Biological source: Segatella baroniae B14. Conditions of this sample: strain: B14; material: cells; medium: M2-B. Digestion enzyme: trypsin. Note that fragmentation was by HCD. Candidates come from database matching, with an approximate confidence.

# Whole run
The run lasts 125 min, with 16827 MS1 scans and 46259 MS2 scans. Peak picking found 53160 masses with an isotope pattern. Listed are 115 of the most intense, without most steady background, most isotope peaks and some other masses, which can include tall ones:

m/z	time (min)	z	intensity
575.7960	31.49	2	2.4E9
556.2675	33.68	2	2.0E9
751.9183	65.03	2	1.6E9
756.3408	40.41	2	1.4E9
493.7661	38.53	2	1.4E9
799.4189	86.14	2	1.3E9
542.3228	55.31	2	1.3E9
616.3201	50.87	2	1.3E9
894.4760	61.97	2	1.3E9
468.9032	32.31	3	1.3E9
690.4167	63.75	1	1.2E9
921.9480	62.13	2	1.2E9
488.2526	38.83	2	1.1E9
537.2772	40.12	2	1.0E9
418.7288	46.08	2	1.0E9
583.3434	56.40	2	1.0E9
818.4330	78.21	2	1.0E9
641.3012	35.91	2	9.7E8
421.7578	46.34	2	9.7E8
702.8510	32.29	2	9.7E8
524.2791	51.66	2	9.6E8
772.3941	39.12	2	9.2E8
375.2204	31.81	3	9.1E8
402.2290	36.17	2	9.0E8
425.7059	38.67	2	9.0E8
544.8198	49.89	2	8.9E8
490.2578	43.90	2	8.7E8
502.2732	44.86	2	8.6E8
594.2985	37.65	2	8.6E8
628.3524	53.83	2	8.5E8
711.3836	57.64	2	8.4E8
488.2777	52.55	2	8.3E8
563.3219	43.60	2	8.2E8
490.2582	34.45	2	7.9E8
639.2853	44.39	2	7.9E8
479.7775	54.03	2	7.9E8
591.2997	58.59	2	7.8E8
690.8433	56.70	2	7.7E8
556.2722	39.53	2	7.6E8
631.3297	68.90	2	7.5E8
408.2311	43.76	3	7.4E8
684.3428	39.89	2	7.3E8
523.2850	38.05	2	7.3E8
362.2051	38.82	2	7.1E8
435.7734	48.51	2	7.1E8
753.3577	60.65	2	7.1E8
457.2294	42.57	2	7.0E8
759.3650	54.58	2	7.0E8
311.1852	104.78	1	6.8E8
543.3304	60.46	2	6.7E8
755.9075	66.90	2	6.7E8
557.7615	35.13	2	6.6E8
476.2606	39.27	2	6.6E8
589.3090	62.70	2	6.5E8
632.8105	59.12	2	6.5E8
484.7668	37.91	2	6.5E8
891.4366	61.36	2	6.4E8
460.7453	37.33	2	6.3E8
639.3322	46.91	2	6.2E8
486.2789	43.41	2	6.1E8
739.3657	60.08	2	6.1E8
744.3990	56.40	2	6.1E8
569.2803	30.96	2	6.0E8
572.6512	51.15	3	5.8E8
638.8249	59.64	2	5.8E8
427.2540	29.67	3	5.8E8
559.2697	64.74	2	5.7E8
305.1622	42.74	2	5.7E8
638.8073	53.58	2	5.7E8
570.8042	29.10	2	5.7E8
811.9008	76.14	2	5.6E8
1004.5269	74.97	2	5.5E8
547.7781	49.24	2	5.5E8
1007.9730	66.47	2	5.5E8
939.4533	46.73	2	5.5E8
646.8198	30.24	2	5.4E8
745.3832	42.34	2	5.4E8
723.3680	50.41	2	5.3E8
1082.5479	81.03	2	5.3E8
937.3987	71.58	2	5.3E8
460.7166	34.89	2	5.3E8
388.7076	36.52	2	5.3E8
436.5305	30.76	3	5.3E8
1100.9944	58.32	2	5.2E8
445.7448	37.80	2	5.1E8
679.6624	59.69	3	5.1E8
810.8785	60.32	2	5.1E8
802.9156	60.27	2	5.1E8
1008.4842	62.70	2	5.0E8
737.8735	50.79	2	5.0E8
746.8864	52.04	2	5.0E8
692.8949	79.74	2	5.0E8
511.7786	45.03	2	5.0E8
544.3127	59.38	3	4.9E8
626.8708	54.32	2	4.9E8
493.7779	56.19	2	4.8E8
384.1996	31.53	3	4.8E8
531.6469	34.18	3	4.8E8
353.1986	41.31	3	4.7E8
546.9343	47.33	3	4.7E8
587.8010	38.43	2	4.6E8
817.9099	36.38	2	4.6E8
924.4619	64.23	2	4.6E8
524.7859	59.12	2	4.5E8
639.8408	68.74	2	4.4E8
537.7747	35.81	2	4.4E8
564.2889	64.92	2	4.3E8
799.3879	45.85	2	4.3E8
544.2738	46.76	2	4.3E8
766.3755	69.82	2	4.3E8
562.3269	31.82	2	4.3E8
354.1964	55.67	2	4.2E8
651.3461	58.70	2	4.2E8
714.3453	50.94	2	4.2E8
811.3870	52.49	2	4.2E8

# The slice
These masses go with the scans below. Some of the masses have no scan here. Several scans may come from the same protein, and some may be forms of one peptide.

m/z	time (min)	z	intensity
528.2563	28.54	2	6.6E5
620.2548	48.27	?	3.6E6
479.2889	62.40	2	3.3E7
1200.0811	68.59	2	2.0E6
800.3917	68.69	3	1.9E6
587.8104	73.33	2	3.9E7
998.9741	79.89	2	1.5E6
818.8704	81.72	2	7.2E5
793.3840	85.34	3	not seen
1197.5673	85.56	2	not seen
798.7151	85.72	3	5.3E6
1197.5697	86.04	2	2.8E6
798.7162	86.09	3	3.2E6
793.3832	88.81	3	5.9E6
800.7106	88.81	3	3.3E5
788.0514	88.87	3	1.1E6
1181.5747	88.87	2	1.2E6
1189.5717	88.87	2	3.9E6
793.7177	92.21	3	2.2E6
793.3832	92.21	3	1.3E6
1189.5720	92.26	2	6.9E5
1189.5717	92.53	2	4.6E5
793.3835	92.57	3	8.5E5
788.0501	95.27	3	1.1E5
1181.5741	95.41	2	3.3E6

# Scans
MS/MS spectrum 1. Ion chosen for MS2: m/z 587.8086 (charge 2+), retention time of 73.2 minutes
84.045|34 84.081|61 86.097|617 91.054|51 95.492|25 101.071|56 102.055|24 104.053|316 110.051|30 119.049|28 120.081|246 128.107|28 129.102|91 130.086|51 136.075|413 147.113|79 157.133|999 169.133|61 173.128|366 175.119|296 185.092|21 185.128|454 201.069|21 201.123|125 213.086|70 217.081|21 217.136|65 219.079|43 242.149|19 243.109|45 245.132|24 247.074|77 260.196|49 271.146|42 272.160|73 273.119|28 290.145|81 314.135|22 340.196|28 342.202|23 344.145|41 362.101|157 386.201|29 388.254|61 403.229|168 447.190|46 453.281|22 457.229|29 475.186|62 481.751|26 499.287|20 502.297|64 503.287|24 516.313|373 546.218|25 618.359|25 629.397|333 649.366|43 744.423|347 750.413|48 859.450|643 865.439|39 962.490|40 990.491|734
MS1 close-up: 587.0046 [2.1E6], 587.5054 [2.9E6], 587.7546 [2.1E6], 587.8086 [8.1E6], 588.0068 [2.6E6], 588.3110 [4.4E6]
Interpreted peaks:
175.119: y1
290.145: y2
403.229: y3
516.313: y4
629.397: y5
744.423: y6
859.450: y7
990.491: y8
185.128: b2
546.218: b5
273.119: y2-NH3
386.201: y3-NH3
499.287: y4-NH3
157.133: a2
217.136: int LM-CO
219.079: int MD-CO
245.132: int LM
247.074: int MD
342.202: int DIL
344.145: int DDI
362.101: int MDD
457.229: int DDIL
475.186: int LMDD
86.097: L/I immonium
104.053: M immonium
Possible identities:
- ALMDDILLDR [secure]

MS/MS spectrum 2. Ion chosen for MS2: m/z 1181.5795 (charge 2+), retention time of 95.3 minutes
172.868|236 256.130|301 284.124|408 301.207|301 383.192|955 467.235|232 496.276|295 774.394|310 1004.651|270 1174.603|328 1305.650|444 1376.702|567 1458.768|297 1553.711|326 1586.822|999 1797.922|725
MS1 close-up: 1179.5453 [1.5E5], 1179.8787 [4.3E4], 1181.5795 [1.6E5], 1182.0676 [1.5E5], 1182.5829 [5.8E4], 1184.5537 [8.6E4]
Interpreted peaks:
1174.603: y10
1305.650: y11
1376.702: y12
1586.822: y14
1797.922: y16
Possible identities:
- EGYTNPNPIAMALMDDILLDR [probable]

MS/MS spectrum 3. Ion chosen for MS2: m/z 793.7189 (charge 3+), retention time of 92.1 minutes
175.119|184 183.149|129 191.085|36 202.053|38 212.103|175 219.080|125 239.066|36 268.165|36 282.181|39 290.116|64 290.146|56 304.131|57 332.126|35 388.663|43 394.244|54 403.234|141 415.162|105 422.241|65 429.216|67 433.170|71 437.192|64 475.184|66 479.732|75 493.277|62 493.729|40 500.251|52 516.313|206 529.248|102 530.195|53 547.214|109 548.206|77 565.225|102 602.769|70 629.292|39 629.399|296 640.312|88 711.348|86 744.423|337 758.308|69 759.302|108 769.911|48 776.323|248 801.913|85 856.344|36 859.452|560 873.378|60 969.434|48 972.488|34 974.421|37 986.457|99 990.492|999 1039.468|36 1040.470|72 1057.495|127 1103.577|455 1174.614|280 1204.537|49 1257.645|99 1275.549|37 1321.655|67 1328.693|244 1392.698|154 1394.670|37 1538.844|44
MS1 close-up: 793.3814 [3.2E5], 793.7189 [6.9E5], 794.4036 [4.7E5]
Interpreted peaks:
175.119: y1
290.146: y2
403.234: y3
516.313: y4
629.399: y5
744.423: y6
859.452: y7
990.492: y8
1103.577: y9
1174.614: y10
1321.655: y11
1392.698: y12
801.913: y14^2
565.225: b5
776.323: b7
873.378: b8
986.457: b9
1057.495: b10
1204.537: b11
972.488: y8-H2O
1257.645: y11-CH4SO
1328.693: y12-CH4SO
769.911: y14-CH4SO^2
332.126: b3-H2O
433.170: b4-H2O
547.214: b5-H2O
548.206: b5-NH3
758.308: b7-H2O
759.302: b7-NH3
856.344: b8-NH3
969.434: b9-NH3
1040.470: b10-NH3
191.085: int AM(+15.99)-CO
212.103: int NP
219.080: int AM(+15.99)
282.181: int PIA
290.116: int AM(+15.99)A
422.241: int PNPI
429.216: int PIAM(+15.99)
475.184: int LMDD
493.277: int PNPIA
500.251: int PIAM(+15.99)A
640.312: int PNPIAM(+15.99)
Possible identities:
- EGYTNPNPIAM(+15.99)ALMDDILLDR picked at isotope +1 [secure]

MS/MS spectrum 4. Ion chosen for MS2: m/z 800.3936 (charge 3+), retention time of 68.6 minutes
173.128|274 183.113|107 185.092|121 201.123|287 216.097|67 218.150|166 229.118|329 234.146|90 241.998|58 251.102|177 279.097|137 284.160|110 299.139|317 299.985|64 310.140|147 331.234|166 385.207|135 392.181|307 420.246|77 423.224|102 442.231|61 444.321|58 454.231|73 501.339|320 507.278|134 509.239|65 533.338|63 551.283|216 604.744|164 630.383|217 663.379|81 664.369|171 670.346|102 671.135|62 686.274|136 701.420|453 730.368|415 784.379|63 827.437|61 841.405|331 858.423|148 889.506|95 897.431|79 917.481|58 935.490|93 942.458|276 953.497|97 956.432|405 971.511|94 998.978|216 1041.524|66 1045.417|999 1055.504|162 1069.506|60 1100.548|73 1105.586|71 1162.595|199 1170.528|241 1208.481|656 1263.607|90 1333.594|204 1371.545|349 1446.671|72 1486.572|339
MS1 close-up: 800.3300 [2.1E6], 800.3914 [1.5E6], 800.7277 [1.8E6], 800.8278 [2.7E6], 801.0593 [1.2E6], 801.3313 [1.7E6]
Interpreted peaks:
234.146: y2
420.246: y4
507.278: y5
670.346: y6
784.379: y7
841.405: y8
956.432: y9
1055.504: y10
1170.528: y11
1333.594: y12
1446.671: y13
998.978: y18^2
201.123: b2
953.497: b9
183.113: b2-H2O
284.160: b3-H2O
385.207: b4-H2O
935.490: b9-H2O
173.128: a2
310.140: int PPD
392.181: int IYD
423.224: int PPDI
454.231: int PDIQ
551.283: int PPDIQ
664.369: int PPDIQI
Possible identities:
- SLTTPPDIQIYDVDGNYSSVSK [secure]

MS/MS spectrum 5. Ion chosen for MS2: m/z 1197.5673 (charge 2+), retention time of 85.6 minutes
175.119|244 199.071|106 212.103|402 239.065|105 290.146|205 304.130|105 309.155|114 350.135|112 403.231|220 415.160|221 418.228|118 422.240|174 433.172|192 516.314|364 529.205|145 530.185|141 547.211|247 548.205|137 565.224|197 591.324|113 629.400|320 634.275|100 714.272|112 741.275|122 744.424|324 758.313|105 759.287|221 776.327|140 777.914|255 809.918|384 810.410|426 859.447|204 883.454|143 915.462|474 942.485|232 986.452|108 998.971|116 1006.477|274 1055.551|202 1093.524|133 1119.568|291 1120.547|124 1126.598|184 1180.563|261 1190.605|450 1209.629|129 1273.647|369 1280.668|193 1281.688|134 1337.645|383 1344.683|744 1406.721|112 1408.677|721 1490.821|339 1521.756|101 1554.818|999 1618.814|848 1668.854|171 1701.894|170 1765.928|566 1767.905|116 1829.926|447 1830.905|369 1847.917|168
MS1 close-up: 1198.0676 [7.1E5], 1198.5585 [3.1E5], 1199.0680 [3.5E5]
Compared with scan 2, this peptide measures about 31.98 Da heavier. Moved by the same mass: that scan's y11 to 1337.645, y12 to 1408.677, y14 to 1618.814, y16 to 1829.926.
Interpreted peaks:
175.119: y1
290.146: y2
403.231: y3
516.314: y4
629.400: y5
744.424: y6
859.447: y7
1006.477: y8
1119.568: y9
1190.605: y10
1337.645: y11
1408.677: y12
1521.756: y13
1618.814: y14
809.918: y14^2
1829.926: y16
915.462: y16^2
350.135: b3
565.224: b5
776.327: b7
986.452: b9
942.485: y8-CH4SO
1273.647: y11-CH4SO
1344.683: y12-CH4SO
1554.818: y14-CH4SO
777.914: y14-CH4SO^2
1668.854: y15-CH4SO
433.172: b4-H2O
547.211: b5-H2O
548.205: b5-NH3
758.313: b7-H2O
759.287: b7-NH3
212.103: int NP
309.155: int PNP
422.240: int PNPI
Possible identities:
- EGYTNPNPIAM(+15.99)ALM(+15.99)DDILLDR [secure]

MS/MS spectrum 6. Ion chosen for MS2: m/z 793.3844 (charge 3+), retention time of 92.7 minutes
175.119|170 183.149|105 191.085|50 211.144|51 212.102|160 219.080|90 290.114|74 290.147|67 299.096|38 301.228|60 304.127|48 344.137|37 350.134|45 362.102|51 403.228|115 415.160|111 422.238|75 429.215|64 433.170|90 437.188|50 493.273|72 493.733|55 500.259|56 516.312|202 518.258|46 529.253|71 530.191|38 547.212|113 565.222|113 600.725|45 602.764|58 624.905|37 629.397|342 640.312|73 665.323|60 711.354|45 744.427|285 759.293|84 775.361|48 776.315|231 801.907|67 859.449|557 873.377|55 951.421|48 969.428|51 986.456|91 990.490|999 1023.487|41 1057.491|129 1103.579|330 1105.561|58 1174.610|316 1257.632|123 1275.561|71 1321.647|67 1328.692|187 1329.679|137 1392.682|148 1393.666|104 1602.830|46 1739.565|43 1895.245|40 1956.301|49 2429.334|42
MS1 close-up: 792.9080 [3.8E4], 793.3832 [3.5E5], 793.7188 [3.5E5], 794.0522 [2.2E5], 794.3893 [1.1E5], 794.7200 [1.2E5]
Compared with scan 5, this peptide measures about 15.99 Da lighter. Recurring here: that scan's b9, y1, y2, y3, y4, y5, y6 and y7. Moved by the same mass: scan 5's y8 to 990.490, y9 to 1103.579, y10 to 1174.610, y11 to 1321.647, y12 to 1392.682.
Interpreted peaks:
175.119: y1
290.147: y2
403.228: y3
516.312: y4
629.397: y5
744.427: y6
859.449: y7
990.490: y8
1103.579: y9
1174.610: y10
1321.647: y11
1392.682: y12
1602.830: y14
801.907: y14^2
350.134: b3
565.222: b5
776.315: b7
873.377: b8
986.456: b9
1057.491: b10
1275.561: b12
1328.692: y12-CH4SO
433.170: b4-H2O
547.212: b5-H2O
759.293: b7-NH3
969.428: b9-NH3
183.149: int PI-CO
191.085: int AM(+15.99)-CO
211.144: int PI
212.102: int NP
219.080: int AM(+15.99)
290.114: int AM(+15.99)A
362.102: int MDD
422.238: int PNPI
429.215: int PIAM(+15.99)
493.273: int PNPIA
640.312: int PNPIAM(+15.99)
Possible identities:
- EGYTNPNPIAM(+15.99)ALMDDILLDR [secure]

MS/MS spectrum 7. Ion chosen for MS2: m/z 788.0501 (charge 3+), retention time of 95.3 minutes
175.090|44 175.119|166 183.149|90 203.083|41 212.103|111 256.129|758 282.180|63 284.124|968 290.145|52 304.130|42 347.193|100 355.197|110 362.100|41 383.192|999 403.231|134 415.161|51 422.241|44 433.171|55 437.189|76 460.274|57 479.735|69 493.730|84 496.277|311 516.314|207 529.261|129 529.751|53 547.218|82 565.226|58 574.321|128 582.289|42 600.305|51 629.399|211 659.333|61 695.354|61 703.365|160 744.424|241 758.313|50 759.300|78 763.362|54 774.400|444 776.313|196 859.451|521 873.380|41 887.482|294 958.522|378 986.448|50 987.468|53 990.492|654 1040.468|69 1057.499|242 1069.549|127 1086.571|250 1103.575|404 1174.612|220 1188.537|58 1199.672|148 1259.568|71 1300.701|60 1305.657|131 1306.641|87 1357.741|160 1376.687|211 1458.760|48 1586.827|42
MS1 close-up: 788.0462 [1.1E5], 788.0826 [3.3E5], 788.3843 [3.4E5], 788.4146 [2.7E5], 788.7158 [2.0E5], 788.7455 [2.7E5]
Same neutral mass as scan 2, in a different charge state and at about the same time. Shared peaks include that scan's y10, y11, y12 and y14.
Interpreted peaks:
175.119: y1
290.145: y2
403.231: y3
516.314: y4
629.399: y5
744.424: y6
859.451: y7
990.492: y8
1103.575: y9
1174.612: y10
1305.657: y11
1376.687: y12
1586.827: y14
565.226: b5
776.313: b7
873.380: b8
986.448: b9
1057.499: b10
1188.537: b11
1259.568: b12
433.171: b4-H2O
547.218: b5-H2O
758.313: b7-H2O
759.300: b7-NH3
1040.468: b10-NH3
175.090: int AM-CO
203.083: int AM
212.103: int NP
282.180: int PIA
362.100: int MDD
422.241: int PNPI
Possible identities:
- EGYTNPNPIAMALMDDILLDR [secure]

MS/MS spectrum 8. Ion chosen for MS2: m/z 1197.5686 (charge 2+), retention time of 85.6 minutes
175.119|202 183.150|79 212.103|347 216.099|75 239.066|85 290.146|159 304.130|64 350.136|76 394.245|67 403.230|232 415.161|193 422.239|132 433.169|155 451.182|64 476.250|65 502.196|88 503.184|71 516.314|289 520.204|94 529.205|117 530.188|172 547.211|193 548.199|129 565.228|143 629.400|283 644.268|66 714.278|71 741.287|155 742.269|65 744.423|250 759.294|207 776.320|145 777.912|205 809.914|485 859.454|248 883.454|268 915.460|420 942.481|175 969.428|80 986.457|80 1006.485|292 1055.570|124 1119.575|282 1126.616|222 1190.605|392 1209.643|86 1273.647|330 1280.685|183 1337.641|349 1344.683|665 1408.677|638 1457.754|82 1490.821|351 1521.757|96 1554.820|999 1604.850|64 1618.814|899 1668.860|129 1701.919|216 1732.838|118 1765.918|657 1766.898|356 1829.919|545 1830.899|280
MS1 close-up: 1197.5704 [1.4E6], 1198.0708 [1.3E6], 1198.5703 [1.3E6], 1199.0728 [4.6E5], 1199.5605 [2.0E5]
The same precursor as scan 5 and at about the same time. Shared peaks include scan 5's y10, y11, y12, y13, y14, y14^2, y16 and y16^2.
Interpreted peaks:
175.119: y1
290.146: y2
403.230: y3
516.314: y4
629.400: y5
744.423: y6
859.454: y7
1006.485: y8
1119.575: y9
1190.605: y10
1337.641: y11
1408.677: y12
1521.757: y13
1618.814: y14
809.914: y14^2
1829.919: y16
915.460: y16^2
350.136: b3
451.182: b4
565.228: b5
776.320: b7
986.457: b9
1055.570: y9-CH4SO
1126.616: y10-CH4SO
1273.647: y11-CH4SO
1344.683: y12-CH4SO
1554.820: y14-CH4SO
777.912: y14-CH4SO^2
1668.860: y15-CH4SO
1765.918: y16-CH4SO
883.454: y16-CH4SO^2
433.169: b4-H2O
547.211: b5-H2O
548.199: b5-NH3
644.268: b6-H2O
759.294: b7-NH3
969.428: b9-NH3
212.103: int NP
216.099: int TN
422.239: int PNPI
Possible identities:
- EGYTNPNPIAM(+15.99)ALM(+15.99)DDILLDR [secure]

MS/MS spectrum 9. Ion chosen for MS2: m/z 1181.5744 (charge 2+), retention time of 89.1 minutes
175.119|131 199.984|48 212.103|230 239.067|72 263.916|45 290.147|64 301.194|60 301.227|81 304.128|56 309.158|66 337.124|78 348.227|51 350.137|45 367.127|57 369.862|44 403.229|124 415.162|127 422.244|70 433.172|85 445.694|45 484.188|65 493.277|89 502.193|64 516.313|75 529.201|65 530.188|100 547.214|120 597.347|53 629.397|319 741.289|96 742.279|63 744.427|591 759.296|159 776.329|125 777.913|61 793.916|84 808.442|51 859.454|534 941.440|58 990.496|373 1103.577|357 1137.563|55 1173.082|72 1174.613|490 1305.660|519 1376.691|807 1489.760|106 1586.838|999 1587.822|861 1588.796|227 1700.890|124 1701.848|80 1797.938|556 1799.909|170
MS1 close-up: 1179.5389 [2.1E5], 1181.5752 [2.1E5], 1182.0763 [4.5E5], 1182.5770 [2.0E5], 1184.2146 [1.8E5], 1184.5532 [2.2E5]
The same neutral mass as scan 7, in a different charge state, but 6 min earlier. The peaks in common include that scan's y6, y7, y8, y9, y10, y11, y12 and y14.
Interpreted peaks:
175.119: y1
290.147: y2
403.229: y3
516.313: y4
629.397: y5
744.427: y6
859.454: y7
990.496: y8
1103.577: y9
1174.613: y10
1305.660: y11
1376.691: y12
1489.760: y13
1586.838: y14
793.916: y14^2
1700.890: y15
1797.938: y16
350.137: b3
776.329: b7
433.172: b4-H2O
547.214: b5-H2O
759.296: b7-NH3
1173.082: parent-NH3^2
212.103: int NP
309.158: int PNP
422.244: int PNPI
493.277: int PNPIA
597.347: int PIAMAL
Possible identities:
- EGYTNPNPIAMALMDDILLDR [secure]

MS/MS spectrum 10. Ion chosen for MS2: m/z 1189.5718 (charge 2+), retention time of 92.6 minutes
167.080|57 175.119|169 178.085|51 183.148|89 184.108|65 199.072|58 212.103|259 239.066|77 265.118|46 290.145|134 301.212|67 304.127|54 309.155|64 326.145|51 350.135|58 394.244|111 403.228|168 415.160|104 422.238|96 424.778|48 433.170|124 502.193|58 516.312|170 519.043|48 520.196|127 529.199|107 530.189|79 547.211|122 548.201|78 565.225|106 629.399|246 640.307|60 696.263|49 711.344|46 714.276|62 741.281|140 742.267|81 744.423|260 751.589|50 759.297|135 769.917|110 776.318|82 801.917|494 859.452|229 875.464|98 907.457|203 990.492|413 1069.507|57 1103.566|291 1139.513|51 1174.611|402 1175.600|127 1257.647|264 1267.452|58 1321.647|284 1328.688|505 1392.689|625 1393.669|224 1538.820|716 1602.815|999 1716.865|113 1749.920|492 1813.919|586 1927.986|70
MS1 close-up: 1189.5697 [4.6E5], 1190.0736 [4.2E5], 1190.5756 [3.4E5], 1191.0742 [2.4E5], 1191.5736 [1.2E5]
Same neutral mass as scan 6, at another charge and at about the same time. Shared peaks include that scan's y7, y8, y9, y10, y11, y12, y14 and y14^2.
Interpreted peaks:
175.119: y1
290.145: y2
403.228: y3
516.312: y4
629.399: y5
744.423: y6
859.452: y7
990.492: y8
1103.566: y9
1174.611: y10
1321.647: y11
1392.689: y12
1602.815: y14
801.917: y14^2
1716.865: y15
1813.919: y16
907.457: y16^2
1927.986: y17
350.135: b3
565.225: b5
776.318: b7
1257.647: y11-CH4SO
1328.688: y12-CH4SO
1538.820: y14-CH4SO
769.917: y14-CH4SO^2
1749.920: y16-CH4SO
875.464: y16-CH4SO^2
433.170: b4-H2O
547.211: b5-H2O
548.201: b5-NH3
759.297: b7-NH3
184.108: int NP-CO
212.103: int NP
265.118: int YT
309.155: int PNP
326.145: int NPN
422.238: int PNPI
640.307: int PNPIAM(+15.99)
Possible identities:
- EGYTNPNPIAM(+15.99)ALMDDILLDR [secure]

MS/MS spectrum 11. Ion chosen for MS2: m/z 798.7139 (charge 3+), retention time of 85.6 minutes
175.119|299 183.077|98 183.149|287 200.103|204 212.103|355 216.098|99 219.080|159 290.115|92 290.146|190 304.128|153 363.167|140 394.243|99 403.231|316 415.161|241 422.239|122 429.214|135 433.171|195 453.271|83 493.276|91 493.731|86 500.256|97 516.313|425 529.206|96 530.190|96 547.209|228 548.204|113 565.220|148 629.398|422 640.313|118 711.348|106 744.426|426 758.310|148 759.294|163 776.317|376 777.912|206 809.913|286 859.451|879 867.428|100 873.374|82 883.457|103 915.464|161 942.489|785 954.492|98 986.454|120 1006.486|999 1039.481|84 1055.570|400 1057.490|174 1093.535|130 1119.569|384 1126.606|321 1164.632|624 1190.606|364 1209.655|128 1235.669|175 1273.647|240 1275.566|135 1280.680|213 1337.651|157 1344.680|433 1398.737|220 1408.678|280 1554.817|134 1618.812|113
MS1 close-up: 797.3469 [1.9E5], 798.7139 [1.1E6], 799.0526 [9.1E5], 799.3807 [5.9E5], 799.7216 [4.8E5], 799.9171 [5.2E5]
Same neutral mass as scan 5, at another charge and at about the same time. The peaks in common include that scan's y8, y9, y10, y11, y12, y14, y14^2 and y16^2.
Interpreted peaks:
175.119: y1
290.146: y2
403.231: y3
516.313: y4
629.398: y5
744.426: y6
859.451: y7
1006.486: y8
1119.569: y9
1190.606: y10
1337.651: y11
1408.678: y12
1618.812: y14
809.913: y14^2
915.464: y16^2
565.220: b5
776.317: b7
873.374: b8
986.454: b9
1057.490: b10
1275.566: b12
942.489: y8-CH4SO
1055.570: y9-CH4SO
1126.606: y10-CH4SO
1273.647: y11-CH4SO
1344.680: y12-CH4SO
1554.817: y14-CH4SO
777.912: y14-CH4SO^2
883.457: y16-CH4SO^2
433.171: b4-H2O
547.209: b5-H2O
548.204: b5-NH3
758.310: b7-H2O
759.294: b7-NH3
1039.481: b10-H2O
212.103: int NP
216.098: int TN
219.080: int AM(+15.99)
290.115: int AM(+15.99)A
422.239: int PNPI
429.214: int PIAM(+15.99)
493.276: int PNPIA
500.256: int PIAM(+15.99)A
640.313: int PNPIAM(+15.99)
Possible identities:
- EGYTNPNPIAM(+15.99)ALM(+15.99)DDILLDR [secure]
Apparently also in the isolation window: AQYAPIELIASYMK (2+), giving b2 200.103, b3 363.167, y8 954.492, y10 1164.632, y11 1235.669, y12 1398.737

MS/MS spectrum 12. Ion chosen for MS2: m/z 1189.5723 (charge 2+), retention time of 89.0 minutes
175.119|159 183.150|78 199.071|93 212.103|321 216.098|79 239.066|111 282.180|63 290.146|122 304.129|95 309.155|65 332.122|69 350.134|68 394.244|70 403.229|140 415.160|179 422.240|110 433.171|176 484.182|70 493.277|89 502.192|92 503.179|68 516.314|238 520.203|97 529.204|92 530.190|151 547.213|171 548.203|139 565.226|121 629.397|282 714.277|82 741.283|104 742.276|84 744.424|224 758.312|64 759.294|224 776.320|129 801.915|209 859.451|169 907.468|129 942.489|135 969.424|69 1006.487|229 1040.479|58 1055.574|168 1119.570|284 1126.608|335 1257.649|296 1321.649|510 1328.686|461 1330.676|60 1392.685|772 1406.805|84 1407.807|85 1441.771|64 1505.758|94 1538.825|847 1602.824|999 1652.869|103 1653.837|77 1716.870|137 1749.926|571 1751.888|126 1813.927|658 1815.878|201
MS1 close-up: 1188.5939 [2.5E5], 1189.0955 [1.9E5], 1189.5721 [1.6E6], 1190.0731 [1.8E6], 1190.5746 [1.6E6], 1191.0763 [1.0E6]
Same precursor as scan 10, but 4 min earlier. A modification may sit on another residue here, which would move the fragments between the two sites. Shared peaks include scan 10's y7, y11, y12, y14, y14^2, y15, y16 and y16^2.
Interpreted peaks:
175.119: y1
290.146: y2
403.229: y3
516.314: y4
629.397: y5
744.424: y6
859.451: y7
1006.487: y8
1119.570: y9
1321.649: y11
1392.685: y12
1505.758: y13
1602.824: y14
801.915: y14^2
1716.870: y15
1813.927: y16
907.468: y16^2
350.134: b3
565.226: b5
776.320: b7
942.489: y8-CH4SO
1055.574: y9-CH4SO
1126.608: y10-CH4SO
1257.649: y11-CH4SO
1328.686: y12-CH4SO
1441.771: y13-CH4SO
1538.825: y14-CH4SO
1652.869: y15-CH4SO
1749.926: y16-CH4SO
332.122: b3-H2O
433.171: b4-H2O
547.213: b5-H2O
548.203: b5-NH3
758.312: b7-H2O
759.294: b7-NH3
969.424: b9-NH3
212.103: int NP
216.098: int TN
282.180: int PIA
309.155: int PNP
422.240: int PNPI
493.277: int PNPIA
Possible identities:
- EGYTNPNPIAMALM(+15.99)DDILLDR [secure]

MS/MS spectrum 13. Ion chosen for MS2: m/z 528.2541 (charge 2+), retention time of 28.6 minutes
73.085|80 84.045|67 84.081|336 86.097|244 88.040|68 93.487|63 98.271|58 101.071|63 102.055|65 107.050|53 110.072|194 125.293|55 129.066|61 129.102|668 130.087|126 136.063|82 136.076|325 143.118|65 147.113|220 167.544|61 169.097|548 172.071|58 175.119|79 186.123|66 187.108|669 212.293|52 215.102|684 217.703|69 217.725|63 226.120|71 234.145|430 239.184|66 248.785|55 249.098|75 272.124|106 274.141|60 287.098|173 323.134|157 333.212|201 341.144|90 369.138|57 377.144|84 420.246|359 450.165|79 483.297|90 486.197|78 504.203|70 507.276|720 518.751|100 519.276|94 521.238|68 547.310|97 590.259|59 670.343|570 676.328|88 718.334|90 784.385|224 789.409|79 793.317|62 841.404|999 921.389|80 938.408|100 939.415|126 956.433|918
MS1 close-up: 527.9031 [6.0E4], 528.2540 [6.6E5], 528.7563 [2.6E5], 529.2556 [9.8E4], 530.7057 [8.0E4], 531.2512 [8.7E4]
Compared with scan 4, this peptide measures about 1343.67 Da lighter. Shared peaks include scan 4's y2, y4, y5, y6, y7, y8 and y9.
Interpreted peaks:
147.113: y1
234.145: y2
333.212: y3
420.246: y4
507.276: y5
670.343: y6
784.385: y7
841.404: y8
956.433: y9
215.102: b2
272.124: b3
129.102: y1-H2O
130.087: y1-NH3
369.138: b4-NH3
187.108: a2
172.071: int GN
274.141: int SSV
287.098: int DGN
450.165: int DGNY
84.081: K-NH3 immonium
88.040: D immonium
136.076: Y immonium
Possible identities:
- VDGNYSSVSK [secure]

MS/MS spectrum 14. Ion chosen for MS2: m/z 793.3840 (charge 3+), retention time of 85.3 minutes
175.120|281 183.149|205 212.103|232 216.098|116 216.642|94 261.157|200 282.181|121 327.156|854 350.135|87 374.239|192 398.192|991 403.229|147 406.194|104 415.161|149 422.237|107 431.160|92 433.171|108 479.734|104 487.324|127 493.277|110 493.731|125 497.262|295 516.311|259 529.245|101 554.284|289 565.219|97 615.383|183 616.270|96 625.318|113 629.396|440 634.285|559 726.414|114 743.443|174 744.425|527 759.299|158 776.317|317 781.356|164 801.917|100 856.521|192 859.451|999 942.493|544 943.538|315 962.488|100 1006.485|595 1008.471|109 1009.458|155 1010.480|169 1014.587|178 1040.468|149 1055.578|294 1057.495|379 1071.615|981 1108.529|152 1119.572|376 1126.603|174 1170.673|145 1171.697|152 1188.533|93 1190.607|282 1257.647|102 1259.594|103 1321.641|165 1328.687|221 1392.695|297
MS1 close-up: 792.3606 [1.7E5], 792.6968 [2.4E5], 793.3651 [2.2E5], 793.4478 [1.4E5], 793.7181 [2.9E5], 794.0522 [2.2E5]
The same neutral mass as scan 12, at another charge, but 4 min earlier. Shared peaks include that scan's y5, y6, y7, y8, y9, y11, y12 and y14^2.
Interpreted peaks:
175.120: y1
403.229: y3
516.311: y4
629.396: y5
744.425: y6
859.451: y7
1006.485: y8
1119.572: y9
1190.607: y10
1321.641: y11
1392.695: y12
801.917: y14^2
350.135: b3
565.219: b5
776.317: b7
1057.495: b10
1188.533: b11
1259.594: b12
726.414: y6-H2O
942.493: y8-CH4SO
1055.578: y9-CH4SO
1126.603: y10-CH4SO
1257.647: y11-CH4SO
1328.687: y12-CH4SO
433.171: b4-H2O
759.299: b7-NH3
1040.468: b10-NH3
282.181: int PIA
422.237: int PNPI
493.277: int PNPIA
Possible identities:
- EGYTNPNPIAMALM(+15.99)DDILLDR [secure]
Apparently also in the isolation window: NTTGSGYNASAMLVDLFPMSDGK (3+), giving b2 216.098, y4 406.194, y6 634.285, y7 781.356, y9 1009.458, y10 1108.529

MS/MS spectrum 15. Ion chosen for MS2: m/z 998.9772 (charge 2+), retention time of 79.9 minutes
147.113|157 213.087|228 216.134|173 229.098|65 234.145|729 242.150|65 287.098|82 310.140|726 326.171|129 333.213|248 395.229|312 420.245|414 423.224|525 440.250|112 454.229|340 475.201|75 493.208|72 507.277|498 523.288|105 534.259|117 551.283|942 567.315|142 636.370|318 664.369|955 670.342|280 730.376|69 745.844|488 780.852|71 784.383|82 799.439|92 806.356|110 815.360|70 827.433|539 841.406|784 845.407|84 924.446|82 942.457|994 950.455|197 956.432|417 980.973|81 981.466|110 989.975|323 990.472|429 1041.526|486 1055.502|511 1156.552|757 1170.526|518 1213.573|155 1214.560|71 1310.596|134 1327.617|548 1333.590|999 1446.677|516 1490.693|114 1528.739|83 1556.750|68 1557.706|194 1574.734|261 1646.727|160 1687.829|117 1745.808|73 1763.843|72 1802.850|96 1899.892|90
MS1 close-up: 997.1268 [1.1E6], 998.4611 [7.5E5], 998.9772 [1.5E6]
Compared with scan 4, the neutral mass is about 402.22 Da lighter. Shared peaks include that scan's y6, y7, y8, y9, y10, y11, y12 and y13. Shifted by that mass: scan 4's b9 to 551.283 (b5 here).
Interpreted peaks:
147.113: y1
234.145: y2
333.213: y3
420.245: y4
507.277: y5
670.342: y6
784.383: y7
841.406: y8
956.432: y9
1055.502: y10
1170.526: y11
1333.590: y12
1446.677: y13
1574.734: y14
1687.829: y15
1802.850: y16
1899.892: y17
950.455: y17^2
310.140: b3
423.224: b4
551.283: b5
664.369: b6
827.433: b7
942.457: b8
1041.526: b9
1156.552: b10
1213.573: b11
1327.617: b12
1490.693: b13
216.134: y2-H2O
1557.706: y14-NH3
534.259: b5-NH3
924.446: b8-H2O
1310.596: b12-NH3
1646.727: b15-H2O
1745.808: b16-H2O
395.229: a4
523.288: a5
636.370: a6
799.439: a7
989.975: parent-H2O^2
990.472: parent-NH3^2
213.087: int PD
242.150: int IQ
287.098: int DGN
326.171: int PDI
454.229: int PDIQ
567.315: int PDIQI
730.376: int PDIQIY
Possible identities:
- PPDIQIYDVDGNYSSVSK [secure]

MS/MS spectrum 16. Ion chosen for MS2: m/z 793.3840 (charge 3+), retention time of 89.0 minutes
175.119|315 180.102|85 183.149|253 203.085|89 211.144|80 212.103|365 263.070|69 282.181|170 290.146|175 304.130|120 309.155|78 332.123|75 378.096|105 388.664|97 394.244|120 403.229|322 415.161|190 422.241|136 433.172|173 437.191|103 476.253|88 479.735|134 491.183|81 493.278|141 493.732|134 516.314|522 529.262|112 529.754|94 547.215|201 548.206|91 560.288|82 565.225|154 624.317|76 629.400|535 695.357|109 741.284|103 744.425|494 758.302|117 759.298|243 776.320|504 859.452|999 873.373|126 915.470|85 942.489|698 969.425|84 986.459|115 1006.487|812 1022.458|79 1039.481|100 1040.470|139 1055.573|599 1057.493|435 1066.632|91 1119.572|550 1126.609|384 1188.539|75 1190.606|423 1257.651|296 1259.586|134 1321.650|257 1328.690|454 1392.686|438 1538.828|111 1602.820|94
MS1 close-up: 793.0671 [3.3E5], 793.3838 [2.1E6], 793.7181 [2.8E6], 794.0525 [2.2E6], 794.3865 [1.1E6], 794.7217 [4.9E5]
The same precursor as scan 14, but 4 min later. The peaks in common include that scan's y5, y6, y7, y8, y9, y10, y11 and y12.
Interpreted peaks:
175.119: y1
290.146: y2
403.229: y3
516.314: y4
629.400: y5
744.425: y6
859.452: y7
1006.487: y8
1119.572: y9
560.288: y9^2
1190.606: y10
1321.650: y11
1392.686: y12
1602.820: y14
565.225: b5
776.320: b7
873.373: b8
986.459: b9
1057.493: b10
1188.539: b11
942.489: y8-CH4SO
1055.573: y9-CH4SO
1126.609: y10-CH4SO
1257.651: y11-CH4SO
1328.690: y12-CH4SO
1538.828: y14-CH4SO
332.123: b3-H2O
433.172: b4-H2O
547.215: b5-H2O
759.298: b7-NH3
969.425: b9-NH3
1039.481: b10-H2O
1040.470: b10-NH3
183.149: int PI-CO
203.085: int AM
211.144: int PI
212.103: int NP
263.070: int M(+15.99)D
282.181: int PIA
309.155: int PNP
378.096: int M(+15.99)DD
422.241: int PNPI
491.183: int LM(+15.99)DD
493.278: int PNPIA
624.317: int PNPIAM
Possible identities:
- EGYTNPNPIAMALM(+15.99)DDILLDR [secure]

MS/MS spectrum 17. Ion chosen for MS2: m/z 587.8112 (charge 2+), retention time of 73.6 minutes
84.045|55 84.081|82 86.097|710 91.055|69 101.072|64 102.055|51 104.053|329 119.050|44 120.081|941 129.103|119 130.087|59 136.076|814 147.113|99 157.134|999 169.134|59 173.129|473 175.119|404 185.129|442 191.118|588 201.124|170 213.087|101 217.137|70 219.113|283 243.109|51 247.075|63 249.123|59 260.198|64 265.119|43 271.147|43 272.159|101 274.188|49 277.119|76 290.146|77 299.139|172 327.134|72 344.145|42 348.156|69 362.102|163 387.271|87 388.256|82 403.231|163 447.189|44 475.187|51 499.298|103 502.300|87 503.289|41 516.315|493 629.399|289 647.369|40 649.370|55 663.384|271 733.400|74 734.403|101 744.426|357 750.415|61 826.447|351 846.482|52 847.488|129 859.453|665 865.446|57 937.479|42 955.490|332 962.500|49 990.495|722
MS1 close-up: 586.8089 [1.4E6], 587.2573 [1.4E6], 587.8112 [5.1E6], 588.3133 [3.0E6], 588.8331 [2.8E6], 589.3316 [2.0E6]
The same precursor as scan 1 and at about the same time. The peaks in common include scan 1's y1, y2, y3, y4, y5, y6, y7 and y8.
Interpreted peaks:
175.119: y1
290.146: y2
403.231: y3
516.315: y4
629.399: y5
744.426: y6
859.453: y7
990.495: y8
185.129: b2
157.134: a2
247.075: int MD
344.145: int DDI
362.102: int MDD
475.187: int LMDD
86.097: L/I immonium
104.053: M immonium
Possible identities:
- ALMDDILLDR [secure]

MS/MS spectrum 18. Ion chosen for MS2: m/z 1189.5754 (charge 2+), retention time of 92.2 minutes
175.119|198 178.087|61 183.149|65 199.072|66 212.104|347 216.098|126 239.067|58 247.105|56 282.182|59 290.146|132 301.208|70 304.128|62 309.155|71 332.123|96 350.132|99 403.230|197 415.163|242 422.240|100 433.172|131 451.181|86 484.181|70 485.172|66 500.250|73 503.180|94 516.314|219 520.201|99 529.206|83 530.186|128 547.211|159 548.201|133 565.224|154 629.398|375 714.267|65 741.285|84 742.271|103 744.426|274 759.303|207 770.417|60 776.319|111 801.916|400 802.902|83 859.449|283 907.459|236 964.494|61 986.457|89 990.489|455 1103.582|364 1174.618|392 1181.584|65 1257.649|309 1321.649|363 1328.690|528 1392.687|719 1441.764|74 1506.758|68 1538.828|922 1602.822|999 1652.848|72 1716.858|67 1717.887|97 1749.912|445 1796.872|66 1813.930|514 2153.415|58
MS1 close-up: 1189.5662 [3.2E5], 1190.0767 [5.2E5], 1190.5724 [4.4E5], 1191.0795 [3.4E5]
Same neutral mass as scan 6, in a different charge state. The peaks in common include scan 6's y7, y8, y9, y10, y11, y12, y14 and y14^2.
Interpreted peaks:
175.119: y1
290.146: y2
403.230: y3
516.314: y4
629.398: y5
744.426: y6
859.449: y7
990.489: y8
1103.582: y9
1174.618: y10
1321.649: y11
1392.687: y12
1602.822: y14
801.916: y14^2
1716.858: y15
1813.930: y16
907.459: y16^2
964.494: y17^2
350.132: b3
451.181: b4
565.224: b5
776.319: b7
986.457: b9
1257.649: y11-CH4SO
1328.690: y12-CH4SO
1441.764: y13-CH4SO
1538.828: y14-CH4SO
1749.912: y16-CH4SO
1796.872: y16-NH3
332.123: b3-H2O
433.172: b4-H2O
547.211: b5-H2O
548.201: b5-NH3
759.303: b7-NH3
212.104: int NP
216.098: int TN
282.182: int PIA
309.155: int PNP
422.240: int PNPI
500.250: int PIAM(+15.99)A
Possible identities:
- EGYTNPNPIAM(+15.99)ALMDDILLDR [secure]

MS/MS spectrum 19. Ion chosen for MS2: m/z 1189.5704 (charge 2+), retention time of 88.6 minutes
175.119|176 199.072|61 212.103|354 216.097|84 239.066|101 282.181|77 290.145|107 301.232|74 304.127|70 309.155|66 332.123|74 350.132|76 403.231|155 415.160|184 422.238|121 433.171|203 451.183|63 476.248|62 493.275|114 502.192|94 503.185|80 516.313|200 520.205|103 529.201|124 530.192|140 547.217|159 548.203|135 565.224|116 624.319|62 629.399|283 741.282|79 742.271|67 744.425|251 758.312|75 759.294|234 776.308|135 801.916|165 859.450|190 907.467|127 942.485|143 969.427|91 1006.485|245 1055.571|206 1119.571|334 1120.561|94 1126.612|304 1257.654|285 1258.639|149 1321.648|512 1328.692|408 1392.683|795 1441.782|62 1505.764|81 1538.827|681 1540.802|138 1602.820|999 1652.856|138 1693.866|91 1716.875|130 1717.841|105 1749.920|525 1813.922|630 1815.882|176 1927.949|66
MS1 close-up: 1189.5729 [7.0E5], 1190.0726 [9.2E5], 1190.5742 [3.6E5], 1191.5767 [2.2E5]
The same precursor as scan 10, but 4 min earlier. A modification may sit on another residue here, which would move the fragments between the two sites. The peaks in common include scan 10's y11, y12, y14, y14^2, y15, y16, y16^2 and y17.
Interpreted peaks:
175.119: y1
290.145: y2
403.231: y3
516.313: y4
629.399: y5
744.425: y6
859.450: y7
1006.485: y8
1119.571: y9
1321.648: y11
1392.683: y12
1505.764: y13
1602.820: y14
801.916: y14^2
1716.875: y15
1813.922: y16
907.467: y16^2
1927.949: y17
350.132: b3
451.183: b4
565.224: b5
776.308: b7
942.485: y8-CH4SO
1055.571: y9-CH4SO
1126.612: y10-CH4SO
1257.654: y11-CH4SO
1328.692: y12-CH4SO
1538.827: y14-CH4SO
1652.856: y15-CH4SO
1749.920: y16-CH4SO
332.123: b3-H2O
433.171: b4-H2O
547.217: b5-H2O
548.203: b5-NH3
758.312: b7-H2O
759.294: b7-NH3
969.427: b9-NH3
212.103: int NP
216.097: int TN
282.181: int PIA
309.155: int PNP
422.238: int PNPI
493.275: int PNPIA
624.319: int PNPIAM
Possible identities:
- EGYTNPNPIAMALM(+15.99)DDILLDR [secure]

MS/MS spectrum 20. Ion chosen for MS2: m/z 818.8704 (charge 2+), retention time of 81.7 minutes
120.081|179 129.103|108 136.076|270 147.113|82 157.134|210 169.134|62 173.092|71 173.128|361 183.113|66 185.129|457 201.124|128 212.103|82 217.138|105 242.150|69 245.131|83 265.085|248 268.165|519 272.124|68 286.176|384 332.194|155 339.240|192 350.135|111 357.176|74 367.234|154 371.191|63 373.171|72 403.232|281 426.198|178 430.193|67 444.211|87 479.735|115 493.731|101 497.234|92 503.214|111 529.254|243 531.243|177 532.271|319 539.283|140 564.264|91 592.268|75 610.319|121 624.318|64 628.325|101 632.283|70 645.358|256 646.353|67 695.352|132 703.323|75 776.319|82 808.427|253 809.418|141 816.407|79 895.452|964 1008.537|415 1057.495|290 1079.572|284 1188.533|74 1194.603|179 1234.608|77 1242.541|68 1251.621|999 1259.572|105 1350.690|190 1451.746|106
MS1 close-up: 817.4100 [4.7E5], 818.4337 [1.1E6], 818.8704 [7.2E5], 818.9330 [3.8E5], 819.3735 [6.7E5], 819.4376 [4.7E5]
Against scan 7, this peptide measures about 725.40 Da lighter. Shared peaks include that scan's b7, b10, b11 and b12. Moved by the same mass: scan 7's y8 to 265.085 (y2 here).
Interpreted peaks:
265.085: y2
350.135: b3
776.319: b7
1057.495: b10
1188.533: b11
1259.572: b12
1242.541: b12-NH3
136.076: Y immonium
Possible identities:
- EGYTNPNPIAMALMD [probable]

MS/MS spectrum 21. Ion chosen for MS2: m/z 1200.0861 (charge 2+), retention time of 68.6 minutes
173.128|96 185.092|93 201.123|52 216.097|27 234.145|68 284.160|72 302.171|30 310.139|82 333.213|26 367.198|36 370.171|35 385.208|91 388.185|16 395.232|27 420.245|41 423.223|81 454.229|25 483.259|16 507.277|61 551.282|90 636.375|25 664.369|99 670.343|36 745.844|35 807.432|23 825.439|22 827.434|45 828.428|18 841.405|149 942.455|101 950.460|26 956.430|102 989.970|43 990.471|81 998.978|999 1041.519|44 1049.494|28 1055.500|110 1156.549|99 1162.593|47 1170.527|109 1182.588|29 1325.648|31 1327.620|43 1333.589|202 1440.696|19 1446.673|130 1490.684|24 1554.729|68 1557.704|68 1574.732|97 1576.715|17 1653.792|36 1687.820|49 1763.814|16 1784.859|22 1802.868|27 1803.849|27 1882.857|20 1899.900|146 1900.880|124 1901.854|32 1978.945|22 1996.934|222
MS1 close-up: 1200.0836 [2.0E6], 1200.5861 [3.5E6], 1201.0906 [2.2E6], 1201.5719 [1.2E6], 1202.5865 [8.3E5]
The same neutral mass as scan 4, at another charge and at about the same time. Shared peaks include that scan's y6, y8, y9, y10, y11, y12, y13 and y18^2.
Interpreted peaks:
234.145: y2
333.213: y3
420.245: y4
507.277: y5
670.343: y6
841.405: y8
956.430: y9
1055.500: y10
1170.527: y11
1333.589: y12
1446.673: y13
1574.732: y14
1687.820: y15
1899.900: y17
950.460: y17^2
1996.934: y18
998.978: y18^2
1049.494: y19^2
201.123: b2
302.171: b3
825.439: b8
1557.704: y14-NH3
1882.857: y17-NH3
1978.945: y18-H2O
989.970: y18-H2O^2
990.471: y18-NH3^2
284.160: b3-H2O
385.208: b4-H2O
173.128: a2
310.139: int PPD
423.223: int PPDI
454.229: int PDIQ
551.282: int PPDIQ
664.369: int PPDIQI
Possible identities:
- SLTTPPDIQIYDVDGNYSSVSK [secure]

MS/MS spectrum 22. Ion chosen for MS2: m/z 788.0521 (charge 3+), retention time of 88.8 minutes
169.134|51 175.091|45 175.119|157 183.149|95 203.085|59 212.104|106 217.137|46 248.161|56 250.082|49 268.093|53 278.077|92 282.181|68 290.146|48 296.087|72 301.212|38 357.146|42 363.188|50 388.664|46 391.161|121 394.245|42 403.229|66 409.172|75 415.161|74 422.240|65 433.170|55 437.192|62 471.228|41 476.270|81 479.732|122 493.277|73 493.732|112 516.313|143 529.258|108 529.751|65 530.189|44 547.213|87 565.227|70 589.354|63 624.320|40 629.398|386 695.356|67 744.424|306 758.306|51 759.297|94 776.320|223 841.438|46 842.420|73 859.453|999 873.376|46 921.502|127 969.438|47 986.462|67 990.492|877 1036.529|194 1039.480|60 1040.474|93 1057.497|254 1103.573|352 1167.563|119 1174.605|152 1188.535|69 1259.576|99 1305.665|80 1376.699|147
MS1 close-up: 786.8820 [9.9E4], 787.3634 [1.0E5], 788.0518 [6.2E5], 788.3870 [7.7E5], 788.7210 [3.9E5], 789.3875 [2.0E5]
The same neutral mass as scan 9, at another charge and at about the same time. The peaks in common include scan 9's y5, y6, y7, y8, y9, y10, y11 and y12.
Interpreted peaks:
175.119: y1
290.146: y2
403.229: y3
516.313: y4
629.398: y5
744.424: y6
859.453: y7
990.492: y8
1103.573: y9
1174.605: y10
1305.665: y11
1376.699: y12
565.227: b5
776.320: b7
873.376: b8
986.462: b9
1057.497: b10
1188.535: b11
1259.576: b12
841.438: y7-H2O
842.420: y7-NH3
433.170: b4-H2O
547.213: b5-H2O
758.306: b7-H2O
759.297: b7-NH3
969.438: b9-NH3
1039.480: b10-H2O
1040.474: b10-NH3
175.091: int AM-CO
203.085: int AM
212.104: int NP
282.181: int PIA
422.240: int PNPI
493.277: int PNPIA
624.320: int PNPIAM
Possible identities:
- EGYTNPNPIAMALMDDILLDR [secure]

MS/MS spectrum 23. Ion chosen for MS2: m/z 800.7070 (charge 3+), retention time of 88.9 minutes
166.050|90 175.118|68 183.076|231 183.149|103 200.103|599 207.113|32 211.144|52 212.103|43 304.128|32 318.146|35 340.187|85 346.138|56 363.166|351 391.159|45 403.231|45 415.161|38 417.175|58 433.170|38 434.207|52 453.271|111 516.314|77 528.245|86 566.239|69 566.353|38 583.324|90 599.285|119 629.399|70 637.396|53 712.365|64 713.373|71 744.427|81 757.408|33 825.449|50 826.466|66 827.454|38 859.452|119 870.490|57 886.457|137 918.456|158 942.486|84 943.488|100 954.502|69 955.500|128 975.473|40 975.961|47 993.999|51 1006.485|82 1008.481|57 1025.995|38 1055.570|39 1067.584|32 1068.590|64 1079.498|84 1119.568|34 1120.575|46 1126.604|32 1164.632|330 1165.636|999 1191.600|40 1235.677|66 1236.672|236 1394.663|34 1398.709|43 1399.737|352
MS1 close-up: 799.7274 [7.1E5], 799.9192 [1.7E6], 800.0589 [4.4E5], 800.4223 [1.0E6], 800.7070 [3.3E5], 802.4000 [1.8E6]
Interpreted peaks: -
Possible identities: not identified

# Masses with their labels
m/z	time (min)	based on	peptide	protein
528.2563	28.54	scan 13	VDGNYSSVSK	TonB-dependent receptor, plug (D8DY14)
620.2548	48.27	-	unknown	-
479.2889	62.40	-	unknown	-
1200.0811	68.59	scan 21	SLTTPPDIQIYDVDGNYSSVSK	TonB-dependent receptor, plug (D8DY14)
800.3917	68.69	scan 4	SLTTPPDIQIYDVDGNYSSVSK	TonB-dependent receptor, plug (D8DY14)
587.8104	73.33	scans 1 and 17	ALMDDILLDR	TonB-dependent receptor, plug (D8DY14)
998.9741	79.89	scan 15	PPDIQIYDVDGNYSSVSK	TonB-dependent receptor, plug (D8DY14)
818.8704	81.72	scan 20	EGYTNPNPIAMALMD	TonB-dependent receptor, plug (D8DY14)
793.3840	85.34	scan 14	EGYTNPNPIAMALM(+15.99)DDILLDR	TonB-dependent receptor, plug (D8DY14)
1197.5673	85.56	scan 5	EGYTNPNPIAM(+15.99)ALM(+15.99)DDILLDR	TonB-dependent receptor, plug (D8DY14)
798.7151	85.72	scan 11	EGYTNPNPIAM(+15.99)ALM(+15.99)DDILLDR	TonB-dependent receptor, plug (D8DY14)
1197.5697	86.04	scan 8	EGYTNPNPIAM(+15.99)ALM(+15.99)DDILLDR	TonB-dependent receptor, plug (D8DY14)
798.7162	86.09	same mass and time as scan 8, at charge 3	EGYTNPNPIAM(+15.99)ALM(+15.99)DDILLDR	TonB-dependent receptor, plug (D8DY14)
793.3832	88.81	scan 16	EGYTNPNPIAMALM(+15.99)DDILLDR	TonB-dependent receptor, plug (D8DY14)
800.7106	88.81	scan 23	unknown	-
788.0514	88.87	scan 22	EGYTNPNPIAMALMDDILLDR	TonB-dependent receptor, plug (D8DY14)
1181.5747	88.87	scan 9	EGYTNPNPIAMALMDDILLDR	TonB-dependent receptor, plug (D8DY14)
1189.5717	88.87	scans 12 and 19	EGYTNPNPIAMALM(+15.99)DDILLDR	TonB-dependent receptor, plug (D8DY14)
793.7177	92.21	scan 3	EGYTNPNPIAM(+15.99)ALMDDILLDR picked at isotope +1	TonB-dependent receptor, plug (D8DY14)
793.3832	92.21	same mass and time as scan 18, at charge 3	EGYTNPNPIAM(+15.99)ALMDDILLDR	TonB-dependent receptor, plug (D8DY14)
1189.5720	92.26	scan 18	EGYTNPNPIAM(+15.99)ALMDDILLDR	TonB-dependent receptor, plug (D8DY14)
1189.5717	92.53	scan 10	EGYTNPNPIAM(+15.99)ALMDDILLDR	TonB-dependent receptor, plug (D8DY14)
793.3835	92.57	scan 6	EGYTNPNPIAM(+15.99)ALMDDILLDR	TonB-dependent receptor, plug (D8DY14)
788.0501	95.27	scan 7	EGYTNPNPIAMALMDDILLDR	TonB-dependent receptor, plug (D8DY14)
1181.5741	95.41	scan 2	EGYTNPNPIAMALMDDILLDR	TonB-dependent receptor, plug (D8DY14)

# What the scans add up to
- Scans 1, 2, 3, 4, 5, 6, 7, 8, 9, 10, 11, 12, 13, 14, 15, 16, 17, 18, 19, 20, 21 and 22: 6 peptides of TonB-dependent receptor, plug (PBR_0363, D8DY14, Segatella baroniae). These scans cover residues 410-452 of its 1084 residues.